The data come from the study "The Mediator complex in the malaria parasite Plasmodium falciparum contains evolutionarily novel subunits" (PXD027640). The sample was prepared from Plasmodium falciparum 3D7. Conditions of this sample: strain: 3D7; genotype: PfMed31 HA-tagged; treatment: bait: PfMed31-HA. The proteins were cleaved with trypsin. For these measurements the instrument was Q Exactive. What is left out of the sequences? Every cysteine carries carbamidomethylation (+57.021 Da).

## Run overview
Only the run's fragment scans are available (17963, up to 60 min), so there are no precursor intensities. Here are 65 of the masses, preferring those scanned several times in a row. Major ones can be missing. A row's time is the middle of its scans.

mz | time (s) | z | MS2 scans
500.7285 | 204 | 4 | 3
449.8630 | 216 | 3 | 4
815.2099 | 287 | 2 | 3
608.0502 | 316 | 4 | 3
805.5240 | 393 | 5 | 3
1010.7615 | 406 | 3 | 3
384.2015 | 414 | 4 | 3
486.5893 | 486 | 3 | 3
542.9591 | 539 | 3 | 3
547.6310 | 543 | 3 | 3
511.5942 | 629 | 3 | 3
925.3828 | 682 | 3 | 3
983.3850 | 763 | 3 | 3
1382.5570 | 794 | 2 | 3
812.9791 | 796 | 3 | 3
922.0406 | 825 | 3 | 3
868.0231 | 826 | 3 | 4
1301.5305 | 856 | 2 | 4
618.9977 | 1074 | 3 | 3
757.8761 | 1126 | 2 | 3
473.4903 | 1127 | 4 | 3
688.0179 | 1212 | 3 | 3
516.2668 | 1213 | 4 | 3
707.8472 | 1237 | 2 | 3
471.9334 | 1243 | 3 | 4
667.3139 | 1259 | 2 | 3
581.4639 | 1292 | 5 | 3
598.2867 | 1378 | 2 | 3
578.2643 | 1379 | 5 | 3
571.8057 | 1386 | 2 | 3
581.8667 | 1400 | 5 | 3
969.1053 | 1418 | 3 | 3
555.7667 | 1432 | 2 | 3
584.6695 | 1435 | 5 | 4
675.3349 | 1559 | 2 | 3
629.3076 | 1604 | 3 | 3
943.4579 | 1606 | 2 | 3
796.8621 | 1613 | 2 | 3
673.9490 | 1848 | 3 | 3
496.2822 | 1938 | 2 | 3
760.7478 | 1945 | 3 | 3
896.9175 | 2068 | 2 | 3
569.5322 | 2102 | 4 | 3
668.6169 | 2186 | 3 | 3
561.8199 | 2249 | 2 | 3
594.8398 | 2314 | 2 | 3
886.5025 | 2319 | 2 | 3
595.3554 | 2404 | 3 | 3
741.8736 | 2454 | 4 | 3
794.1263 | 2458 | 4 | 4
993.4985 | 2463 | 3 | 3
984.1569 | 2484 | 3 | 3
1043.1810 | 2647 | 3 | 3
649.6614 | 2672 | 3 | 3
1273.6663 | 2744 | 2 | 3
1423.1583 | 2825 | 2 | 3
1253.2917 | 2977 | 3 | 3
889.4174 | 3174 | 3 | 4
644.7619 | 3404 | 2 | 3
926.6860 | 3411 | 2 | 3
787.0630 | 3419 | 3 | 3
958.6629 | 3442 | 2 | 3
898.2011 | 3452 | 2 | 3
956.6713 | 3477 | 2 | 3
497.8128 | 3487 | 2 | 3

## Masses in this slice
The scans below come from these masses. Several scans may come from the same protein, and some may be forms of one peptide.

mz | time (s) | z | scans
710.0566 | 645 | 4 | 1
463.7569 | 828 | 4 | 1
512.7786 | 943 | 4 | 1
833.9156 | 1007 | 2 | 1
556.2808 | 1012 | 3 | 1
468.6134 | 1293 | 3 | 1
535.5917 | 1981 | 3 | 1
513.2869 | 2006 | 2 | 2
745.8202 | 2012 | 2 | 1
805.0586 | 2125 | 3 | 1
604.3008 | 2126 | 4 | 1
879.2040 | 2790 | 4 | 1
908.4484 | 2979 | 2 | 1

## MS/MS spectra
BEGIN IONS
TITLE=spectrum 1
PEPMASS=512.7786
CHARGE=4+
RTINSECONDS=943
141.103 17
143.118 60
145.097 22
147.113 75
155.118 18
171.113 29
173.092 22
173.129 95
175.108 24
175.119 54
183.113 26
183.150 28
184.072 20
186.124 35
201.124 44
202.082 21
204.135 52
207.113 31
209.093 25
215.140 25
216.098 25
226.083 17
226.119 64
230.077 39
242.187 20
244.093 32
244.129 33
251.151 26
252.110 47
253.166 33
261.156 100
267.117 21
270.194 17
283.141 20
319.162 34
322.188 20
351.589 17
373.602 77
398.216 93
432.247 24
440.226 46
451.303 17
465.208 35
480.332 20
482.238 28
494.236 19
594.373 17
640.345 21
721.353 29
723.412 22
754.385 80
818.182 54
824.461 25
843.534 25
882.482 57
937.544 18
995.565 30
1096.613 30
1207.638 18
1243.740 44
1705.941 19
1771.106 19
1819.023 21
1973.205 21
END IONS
Best match: NDIRPLNETLKNEIHNK [confident, 99%]
From: P-type Ca(2+) transporter (PF3D7_0106300, Q76NN8)
Peak labels:
147.113 y1+
202.082 a2+
230.077 b2+
244.129 y2-NH3+
261.156 y2+
398.216 y3+
432.247 b11+++
480.332 int IRPL
482.238 b4-NH3+
494.236 int NEIH
640.345 y5+
754.385 y6+
882.482 y7+
995.565 y8+
1096.613 y9+
1207.638 y10-H2O+
1705.941 y14+
1819.023 y15+

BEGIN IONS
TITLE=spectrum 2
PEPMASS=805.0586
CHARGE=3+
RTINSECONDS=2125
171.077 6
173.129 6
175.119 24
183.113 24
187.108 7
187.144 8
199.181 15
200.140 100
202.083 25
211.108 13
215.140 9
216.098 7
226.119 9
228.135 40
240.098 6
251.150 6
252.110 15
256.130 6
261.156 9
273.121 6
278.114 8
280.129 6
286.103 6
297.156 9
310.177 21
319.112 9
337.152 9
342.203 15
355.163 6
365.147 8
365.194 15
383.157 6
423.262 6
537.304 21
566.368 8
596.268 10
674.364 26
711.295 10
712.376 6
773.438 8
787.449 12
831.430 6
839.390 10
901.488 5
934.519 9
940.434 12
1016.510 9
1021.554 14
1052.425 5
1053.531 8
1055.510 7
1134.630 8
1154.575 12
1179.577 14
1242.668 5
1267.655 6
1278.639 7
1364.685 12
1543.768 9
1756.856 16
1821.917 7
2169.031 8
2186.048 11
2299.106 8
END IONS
Best match: NLSNYSQNKDDLSFLHNIYK [fairly confident, 90%]
From: DnaJ protein, putative (PF3D7_0823800, Q8IB72)
Peak labels:
200.140 a2+
202.083 int SN
211.108 b2-NH3+
216.098 int SQ
228.135 b2+
251.150 int LH
252.110 int HN
278.114 int NY
297.156 b3-H2O+
310.177 y2+
365.147 int SNY
365.194 int LHN
423.262 y3+
537.304 y4+
674.364 y5+
787.449 y6+
934.519 y7+
1021.554 y8+
1134.630 y9+
1364.685 y11+
1821.917 y15+
2169.031 y18-NH3+
2186.048 y18+

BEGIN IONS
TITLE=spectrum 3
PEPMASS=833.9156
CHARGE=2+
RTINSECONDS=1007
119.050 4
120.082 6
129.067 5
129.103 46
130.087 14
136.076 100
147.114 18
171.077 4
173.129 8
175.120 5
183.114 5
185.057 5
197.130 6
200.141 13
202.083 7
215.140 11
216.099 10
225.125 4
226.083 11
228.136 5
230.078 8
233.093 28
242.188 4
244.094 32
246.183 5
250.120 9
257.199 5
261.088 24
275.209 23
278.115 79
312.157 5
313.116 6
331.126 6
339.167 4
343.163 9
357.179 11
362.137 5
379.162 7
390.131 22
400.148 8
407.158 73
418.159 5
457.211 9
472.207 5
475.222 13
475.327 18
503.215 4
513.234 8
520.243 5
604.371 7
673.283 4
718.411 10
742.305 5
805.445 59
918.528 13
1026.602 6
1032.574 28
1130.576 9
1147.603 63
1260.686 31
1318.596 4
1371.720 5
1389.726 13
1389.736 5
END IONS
Best match: YNEIDNISNESIKK [confident, 99%]
From: DnaJ protein, putative (PF3D7_0823800, Q8IB72)
Peak labels:
129.103 y1-H2O+
130.087 y1-NH3+
136.076 imm(Y)
147.114 y1+
200.141 int NI-CO
202.083 int SN
216.099 int NE-CO
226.083 int NE-H2O
228.136 int NI
230.078 int DN
242.188 int IK
244.094 int NE
250.120 a2+
257.199 y2-H2O+
261.088 b2-NH3+
275.209 y2+
278.115 b2+
313.116 int SNE-H2O
331.126 int SNE
339.167 int NEI-H2O
343.163 int IDN
357.179 int NEI
379.162 a3+
390.131 b3-NH3+
407.158 b3+
418.159 int SNES
472.207 int NEID
475.327 y4+
503.215 b4-NH3+
520.243 b4+
604.371 y5+
718.411 y6+
805.445 y7+
918.528 y8+
1032.574 y9+
1130.576 y10-NH3+
1147.603 y10+
1260.686 y11+
1371.720 y12-H2O+
1389.726 y12+

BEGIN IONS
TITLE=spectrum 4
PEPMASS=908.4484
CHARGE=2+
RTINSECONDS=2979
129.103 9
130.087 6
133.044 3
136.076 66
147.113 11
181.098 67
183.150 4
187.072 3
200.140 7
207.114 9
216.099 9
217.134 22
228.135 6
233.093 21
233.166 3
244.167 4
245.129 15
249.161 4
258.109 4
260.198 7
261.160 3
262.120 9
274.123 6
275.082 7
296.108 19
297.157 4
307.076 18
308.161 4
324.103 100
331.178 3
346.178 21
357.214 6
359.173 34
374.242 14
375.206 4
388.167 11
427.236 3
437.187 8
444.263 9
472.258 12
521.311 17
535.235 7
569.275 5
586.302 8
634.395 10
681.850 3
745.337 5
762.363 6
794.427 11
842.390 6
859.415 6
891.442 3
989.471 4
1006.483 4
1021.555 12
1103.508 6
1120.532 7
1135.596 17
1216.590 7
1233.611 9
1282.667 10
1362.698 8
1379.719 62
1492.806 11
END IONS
Best match: YCLPFNINCLFNIK [confident, 99%]
From: DnaJ protein, putative (PF3D7_0823800, Q8IB72)
Peak labels:
129.103 y1-H2O+
130.087 y1-NH3+
133.044 imm(C(cam))
136.076 imm(Y)
147.113 y1+
200.140 int NI-CO
217.134 int PF-CO
228.135 int NI
233.166 int LF-CO
245.129 int PF
260.198 y2+
261.160 int LF
262.120 int FN
274.123 int CL
275.082 int NC
296.108 a2+
324.103 b2+
357.214 y3-NH3+
359.173 int PFN
374.242 y3+
375.206 int FNI
388.167 int INC
437.187 b3+
472.258 int LPFN
521.311 y4+
535.235 int NCLF
586.302 int PFNIN
634.395 y5+
681.850 y11-NH3++
794.427 y6+
891.442 y7-NH3+
1021.555 y8+
1135.596 y9+
1282.667 y10+
1362.698 y11-NH3+
1379.719 y11+
1492.806 y12+

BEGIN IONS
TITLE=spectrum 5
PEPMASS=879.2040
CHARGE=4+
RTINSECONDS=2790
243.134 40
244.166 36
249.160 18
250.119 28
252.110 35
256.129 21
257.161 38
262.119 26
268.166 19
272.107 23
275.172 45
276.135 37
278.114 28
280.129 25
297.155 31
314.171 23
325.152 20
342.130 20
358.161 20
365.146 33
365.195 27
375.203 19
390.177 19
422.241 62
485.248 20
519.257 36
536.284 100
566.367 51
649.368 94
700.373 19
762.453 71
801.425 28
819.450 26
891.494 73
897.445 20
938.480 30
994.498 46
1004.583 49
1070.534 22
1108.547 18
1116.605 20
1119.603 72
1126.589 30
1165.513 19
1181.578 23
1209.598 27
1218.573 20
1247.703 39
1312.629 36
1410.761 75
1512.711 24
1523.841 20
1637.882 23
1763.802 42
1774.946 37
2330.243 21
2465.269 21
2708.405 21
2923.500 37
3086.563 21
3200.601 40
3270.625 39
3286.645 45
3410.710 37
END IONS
Best match: NLSNYSQNKDDLSFLHNIYKDIEILNFQK [fairly confident, 90%]
From: DnaJ protein, putative (PF3D7_0823800, Q8IB72)
Peak labels:
243.134 int IE
250.119 int NY-CO
252.110 int HN
257.161 y2-H2O+
262.119 int NF
275.172 y2+
276.135 int FQ
278.114 int NY
297.155 b3-H2O+
358.161 int DIE
365.146 int SNY
365.195 int LHN
375.203 int LNF
390.177 int NFQ
422.241 y3+
485.248 int SFLH
519.257 y4-NH3+
536.284 y4+
649.368 y5+
762.453 y6+
819.450 y13++
891.494 y7+
1004.583 y8+
1119.603 y9+
1247.703 y10+
1410.761 y11+
1523.841 y12+
1637.882 y13+
1774.946 y14+
2465.269 y20+
3286.645 y27+

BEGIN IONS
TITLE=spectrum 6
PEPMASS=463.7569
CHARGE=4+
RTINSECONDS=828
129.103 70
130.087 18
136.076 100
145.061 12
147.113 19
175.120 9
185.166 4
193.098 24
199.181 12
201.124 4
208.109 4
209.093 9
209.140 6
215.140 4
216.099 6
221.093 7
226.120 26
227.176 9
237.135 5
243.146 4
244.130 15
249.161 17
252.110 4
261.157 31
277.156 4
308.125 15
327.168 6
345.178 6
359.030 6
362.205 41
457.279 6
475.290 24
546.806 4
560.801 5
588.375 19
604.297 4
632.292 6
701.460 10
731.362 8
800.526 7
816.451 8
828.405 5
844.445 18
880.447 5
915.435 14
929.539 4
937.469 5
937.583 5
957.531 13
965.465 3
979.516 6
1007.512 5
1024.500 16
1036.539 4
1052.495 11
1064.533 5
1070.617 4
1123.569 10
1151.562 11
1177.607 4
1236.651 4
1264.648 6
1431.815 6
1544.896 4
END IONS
Best match: SGYIDKNHHVILLTNK [confident, 99%]
From: DnaJ protein, putative (PF3D7_0823800, Q8IB72)
Peak labels:
129.103 y1-H2O+
130.087 y1-NH3+
136.076 imm(Y)
145.061 b2+
147.113 y1+
193.098 int GY-CO
199.181 int IL-CO
209.140 int HV-CO
215.140 int LT
216.099 int TN
221.093 int GY
227.176 int IL
237.135 int HV
243.146 y2-H2O+
244.130 y2-NH3+
249.161 int YI-CO
252.110 int NH
261.157 y2+
277.156 int YI
308.125 b3+
345.178 y3-NH3+
362.205 y3+
457.279 y4-H2O+
475.290 y4+
588.375 y5+
701.460 y6+
800.526 y7+
844.445 b15-H2O++
915.435 b8+
937.583 y8+
1024.500 a9+
1052.495 b9+
1123.569 a10+
1151.562 b10+
1236.651 a11+
1264.648 b11+
1431.815 y12+
1544.896 y13+

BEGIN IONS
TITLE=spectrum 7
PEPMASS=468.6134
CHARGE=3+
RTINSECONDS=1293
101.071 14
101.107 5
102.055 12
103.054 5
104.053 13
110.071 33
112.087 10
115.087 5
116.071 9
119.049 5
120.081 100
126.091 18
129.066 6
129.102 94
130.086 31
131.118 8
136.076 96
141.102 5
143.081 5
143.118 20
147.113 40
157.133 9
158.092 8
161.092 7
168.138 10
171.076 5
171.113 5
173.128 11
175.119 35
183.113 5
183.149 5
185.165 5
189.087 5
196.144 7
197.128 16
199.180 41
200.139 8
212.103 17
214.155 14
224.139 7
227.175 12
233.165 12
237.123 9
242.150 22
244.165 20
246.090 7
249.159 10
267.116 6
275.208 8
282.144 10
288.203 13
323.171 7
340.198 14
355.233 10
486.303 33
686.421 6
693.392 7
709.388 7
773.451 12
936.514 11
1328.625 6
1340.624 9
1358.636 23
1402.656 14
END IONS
Best match: ILQLYSSLPNKK [confident, 99%]
From: ATP-dependent RNA helicase DHX36, putative (PF3D7_0821300, Q8IB47)
Peak labels:
101.071 imm(Q)
101.107 imm(K)
129.102 y1-H2O+
130.086 y1-NH3+
136.076 imm(Y)
147.113 y1+
199.180 a2+
227.175 b2+
275.208 y2+
340.198 int PNK
355.233 b3+
486.303 y4+
686.421 y6+
773.451 y7+
936.514 y8+

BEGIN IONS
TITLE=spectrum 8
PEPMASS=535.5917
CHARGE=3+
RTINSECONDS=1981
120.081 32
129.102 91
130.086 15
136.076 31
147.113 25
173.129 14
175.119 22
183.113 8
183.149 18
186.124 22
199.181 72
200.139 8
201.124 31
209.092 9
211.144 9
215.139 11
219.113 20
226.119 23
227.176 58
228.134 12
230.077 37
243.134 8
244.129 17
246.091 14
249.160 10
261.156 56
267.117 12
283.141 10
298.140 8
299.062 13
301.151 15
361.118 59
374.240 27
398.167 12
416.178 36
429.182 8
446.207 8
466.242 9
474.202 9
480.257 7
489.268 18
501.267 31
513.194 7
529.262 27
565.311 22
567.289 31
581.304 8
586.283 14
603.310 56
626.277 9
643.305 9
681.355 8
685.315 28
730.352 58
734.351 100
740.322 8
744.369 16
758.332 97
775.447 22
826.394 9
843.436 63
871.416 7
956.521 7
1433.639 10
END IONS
Best match: GKDDINDIMNDLNK [confident, 99%]
From: DnaJ protein, putative (PF3D7_0823800, Q8IB72)
Peak labels:
129.102 y1-H2O+
130.086 y1-NH3+
147.113 y1+
186.124 b2+
244.129 y2-NH3+
261.156 y2+
283.141 b3-H2O+
301.151 b3+
361.118 int MND
374.240 y3+
398.167 b4-H2O+
416.178 b4+
474.202 int NDIM
489.268 y4+
501.267 a5+
529.262 b5+
586.283 y5-NH3+
603.310 y5+
626.277 b6-NH3+
643.305 b6+
734.351 y6+
740.322 b7-H2O+
758.332 b7+
871.416 b8+

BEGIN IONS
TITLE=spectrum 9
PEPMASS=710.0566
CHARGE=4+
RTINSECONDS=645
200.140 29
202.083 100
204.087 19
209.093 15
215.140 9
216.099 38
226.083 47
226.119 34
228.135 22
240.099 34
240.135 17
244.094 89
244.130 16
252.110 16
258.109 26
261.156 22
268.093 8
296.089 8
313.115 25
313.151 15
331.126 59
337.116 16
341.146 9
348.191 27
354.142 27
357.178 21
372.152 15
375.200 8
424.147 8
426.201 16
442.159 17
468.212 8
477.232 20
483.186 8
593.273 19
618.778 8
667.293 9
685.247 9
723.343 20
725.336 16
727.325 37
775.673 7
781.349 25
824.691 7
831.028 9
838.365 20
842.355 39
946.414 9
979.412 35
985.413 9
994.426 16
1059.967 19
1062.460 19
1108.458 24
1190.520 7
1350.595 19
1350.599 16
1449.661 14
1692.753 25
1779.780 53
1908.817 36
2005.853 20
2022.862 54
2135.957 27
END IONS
Best match: SNEQNELNESNEVNKEHDSYESNK [confident, 99%]
From: ATP-dependent RNA helicase DHX36, putative (PF3D7_0821300, Q8IB47)
Peak labels:
200.140 int LN-CO
202.083 b2+
216.099 int NE-CO
226.083 int NE-H2O
228.135 int LN
240.099 int EQ-H2O
244.094 int NE
244.130 y2-NH3+
258.109 int EQ
261.156 y2+
313.115 b3-H2O+
331.126 b3+
348.191 y3+
354.142 int NEQ-H2O
357.178 int NEL
372.152 int NEQ
442.159 b4-NH3+
477.232 y4+
618.778 y10++
667.293 y11-NH3++
685.247 b6-NH3+
725.336 y12++
727.325 y6+
781.349 y13-NH3++
838.365 y14-NH3++
842.355 y7+
946.414 y16-NH3++
979.412 y8+
1059.967 y18-NH3++
1108.458 y9+
1350.595 y11+
1449.661 y12+
1692.753 y14+
1779.780 y15+
1908.817 y16+
2005.853 y17-NH3+
2022.862 y17+
2135.957 y18+

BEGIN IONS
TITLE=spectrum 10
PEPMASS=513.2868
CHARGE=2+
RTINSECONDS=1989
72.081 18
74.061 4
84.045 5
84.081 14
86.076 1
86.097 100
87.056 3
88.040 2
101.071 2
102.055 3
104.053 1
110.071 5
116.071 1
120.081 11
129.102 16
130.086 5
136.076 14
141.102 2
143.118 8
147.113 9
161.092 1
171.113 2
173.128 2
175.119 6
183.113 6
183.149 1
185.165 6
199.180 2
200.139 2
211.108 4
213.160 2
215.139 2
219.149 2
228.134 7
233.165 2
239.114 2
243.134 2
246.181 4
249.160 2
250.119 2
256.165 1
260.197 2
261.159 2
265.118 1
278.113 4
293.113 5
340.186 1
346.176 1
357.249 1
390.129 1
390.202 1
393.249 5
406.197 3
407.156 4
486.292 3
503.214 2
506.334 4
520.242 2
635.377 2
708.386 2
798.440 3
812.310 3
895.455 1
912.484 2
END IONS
Best match: INYEIFVK [confident, 99%]
From: Rhoptry neck protein 5 (PF3D7_0817700, C0H4V4)
Peak labels:
72.081 imm(V)
84.045 imm(E-H2O)
84.081 imm(K-NH3)
86.097 imm(L/I)
87.056 imm(N)
102.055 imm(E)
120.081 imm(F)
129.102 y1-H2O+
130.086 y1-NH3+
136.076 imm(Y)
147.113 y1+
200.139 a2+
211.108 b2-NH3+
215.139 int EI-CO
228.134 b2+
233.165 int IF-CO
243.134 int EI
246.181 y2+
250.119 int NY-CO
261.159 int IF
265.118 int YE-CO
278.113 int NY
293.113 int YE
390.202 int EIF
393.249 y3+
406.197 int YEI
407.156 int NYE
503.214 b4-NH3+
506.334 y4+
520.242 b4+
635.377 y5+
798.440 y6+
895.455 y7-NH3+
912.484 y7+

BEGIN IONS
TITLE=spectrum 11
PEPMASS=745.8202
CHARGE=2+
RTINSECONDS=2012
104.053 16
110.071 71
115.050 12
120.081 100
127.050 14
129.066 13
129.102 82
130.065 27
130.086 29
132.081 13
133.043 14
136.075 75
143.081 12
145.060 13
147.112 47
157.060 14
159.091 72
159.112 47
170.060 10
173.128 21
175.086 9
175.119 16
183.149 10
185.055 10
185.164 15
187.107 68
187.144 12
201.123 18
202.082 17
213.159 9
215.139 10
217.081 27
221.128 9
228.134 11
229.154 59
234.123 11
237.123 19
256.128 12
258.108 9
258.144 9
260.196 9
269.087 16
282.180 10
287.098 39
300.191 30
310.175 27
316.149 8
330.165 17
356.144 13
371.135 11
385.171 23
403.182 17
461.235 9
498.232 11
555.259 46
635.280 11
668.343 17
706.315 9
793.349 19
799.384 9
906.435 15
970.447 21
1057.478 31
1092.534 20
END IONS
Best match: DGNFSGNMIGGMYK [confident, 99%]
From: DnaJ protein, putative (PF3D7_0823800, Q8IB72)
Peak labels:
104.053 imm(M)
120.081 imm(F)
129.102 y1-H2O+
130.086 y1-NH3+
136.075 imm(Y)
145.060 a2+
147.112 y1+
228.134 int IGG
269.087 b3-H2O+
287.098 b3+
310.175 y2+
498.232 y4+
555.259 y5+
668.343 y6+
799.384 y7+
970.447 y9+
1057.478 y10+

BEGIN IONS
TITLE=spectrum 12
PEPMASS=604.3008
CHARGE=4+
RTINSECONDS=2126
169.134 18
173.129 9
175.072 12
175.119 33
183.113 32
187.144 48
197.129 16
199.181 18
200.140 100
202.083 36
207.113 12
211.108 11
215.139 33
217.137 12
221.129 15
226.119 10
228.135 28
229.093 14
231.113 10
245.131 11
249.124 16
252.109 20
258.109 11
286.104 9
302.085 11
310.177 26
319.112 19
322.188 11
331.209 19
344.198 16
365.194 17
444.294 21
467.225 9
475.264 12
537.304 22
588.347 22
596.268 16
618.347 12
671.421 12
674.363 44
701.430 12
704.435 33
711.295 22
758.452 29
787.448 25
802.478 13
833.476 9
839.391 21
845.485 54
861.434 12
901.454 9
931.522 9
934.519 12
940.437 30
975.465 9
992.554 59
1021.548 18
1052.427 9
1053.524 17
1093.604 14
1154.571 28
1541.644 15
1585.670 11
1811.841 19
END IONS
Best match: NLSNYSQNKDDLSFLHNIYK via the M+1 peak [fairly confident, 90%]
From: DnaJ protein, putative (PF3D7_0823800, Q8IB72)
Peak labels:
200.140 a2+
211.108 b2-NH3+
228.135 b2+
310.177 y2+
365.194 int LHN
537.304 y4+
674.363 y5+
787.448 y6+
934.519 y7+
1021.548 y8+

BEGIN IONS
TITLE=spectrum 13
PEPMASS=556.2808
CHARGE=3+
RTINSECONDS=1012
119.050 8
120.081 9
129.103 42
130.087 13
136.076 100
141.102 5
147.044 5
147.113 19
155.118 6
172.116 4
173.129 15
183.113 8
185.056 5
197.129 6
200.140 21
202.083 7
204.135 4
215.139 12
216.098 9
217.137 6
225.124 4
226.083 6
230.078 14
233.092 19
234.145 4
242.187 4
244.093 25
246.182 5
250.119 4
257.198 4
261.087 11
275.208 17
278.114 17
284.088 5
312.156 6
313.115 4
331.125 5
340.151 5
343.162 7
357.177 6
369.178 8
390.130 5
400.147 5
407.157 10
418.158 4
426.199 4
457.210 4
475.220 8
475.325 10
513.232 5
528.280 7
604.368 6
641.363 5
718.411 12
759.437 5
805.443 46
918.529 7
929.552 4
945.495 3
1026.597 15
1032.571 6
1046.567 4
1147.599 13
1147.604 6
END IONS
Same neutral mass as scan 3, in a different charge state and at about the same time. Shared peaks include that scan's y2+, y4+, y5+, y6+, y7+, y8+, y9+ and y10+.
Best match: YNEIDNISNESIKK [confident, 99%]
From: DnaJ protein, putative (PF3D7_0823800, Q8IB72)
Peak labels:
129.103 y1-H2O+
130.087 y1-NH3+
136.076 imm(Y)
147.113 y1+
202.083 int SN
216.098 int NE-CO
226.083 int NE-H2O
230.078 int DN
242.187 int IK
244.093 int NE
250.119 a2+
257.198 y2-H2O+
261.087 b2-NH3+
275.208 y2+
278.114 b2+
313.115 int SNE-H2O
331.125 int SNE
343.162 int IDN
357.177 int NEI
390.130 b3-NH3+
407.157 b3+
418.158 int SNES
475.325 y4+
604.368 y5+
718.411 y6+
805.443 y7+
918.529 y8+
1032.571 y9+
1147.599 y10+

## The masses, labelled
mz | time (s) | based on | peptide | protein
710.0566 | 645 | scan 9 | SNEQNELNESNEVNKEHDSYESNK | ATP-dependent RNA helicase DHX36, putative (Q8IB47)
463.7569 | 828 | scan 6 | SGYIDKNHHVILLTNK | DnaJ protein, putative (Q8IB72)
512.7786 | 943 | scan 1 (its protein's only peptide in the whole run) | NDIRPLNETLKNEIHNK | P-type Ca(2+) transporter (Q76NN8) (rests on one peptide)
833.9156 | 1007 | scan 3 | YNEIDNISNESIKK | DnaJ protein, putative (Q8IB72)
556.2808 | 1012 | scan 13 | YNEIDNISNESIKK | DnaJ protein, putative (Q8IB72)
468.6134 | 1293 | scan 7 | ILQLYSSLPNKK | ATP-dependent RNA helicase DHX36, putative (Q8IB47)
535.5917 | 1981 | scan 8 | GKDDINDIMNDLNK | DnaJ protein, putative (Q8IB72)
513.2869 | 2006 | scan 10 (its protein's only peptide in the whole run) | INYEIFVK | Rhoptry neck protein 5 (C0H4V4) (rests on one peptide)
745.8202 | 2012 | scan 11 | DGNFSGNMIGGMYK | DnaJ protein, putative (Q8IB72)
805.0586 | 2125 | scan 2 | NLSNYSQNKDDLSFLHNIYK | DnaJ protein, putative (Q8IB72)
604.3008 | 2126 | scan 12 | NLSNYSQNKDDLSFLHNIYK via the M+1 peak | DnaJ protein, putative (Q8IB72)
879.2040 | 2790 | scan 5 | NLSNYSQNKDDLSFLHNIYKDIEILNFQK | DnaJ protein, putative (Q8IB72)
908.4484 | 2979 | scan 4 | YCLPFNINCLFNIK | DnaJ protein, putative (Q8IB72)

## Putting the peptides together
- Scans 2, 3, 4, 5, 6, 8, 11, 12 and 13: 7 peptides of DnaJ protein, putative (PF3D7_0823800, Q8IB72). These scans cover residues 26-39, 53-66, 320-335, 360-373, 544-572 and 576-589 of its 655 residues.
- Scans 7 and 9: 2 peptides of ATP-dependent RNA helicase DHX36, putative (PF3D7_0821300, Q8IB47). These scans cover residues 258-281 and 402-413 of its 867 residues.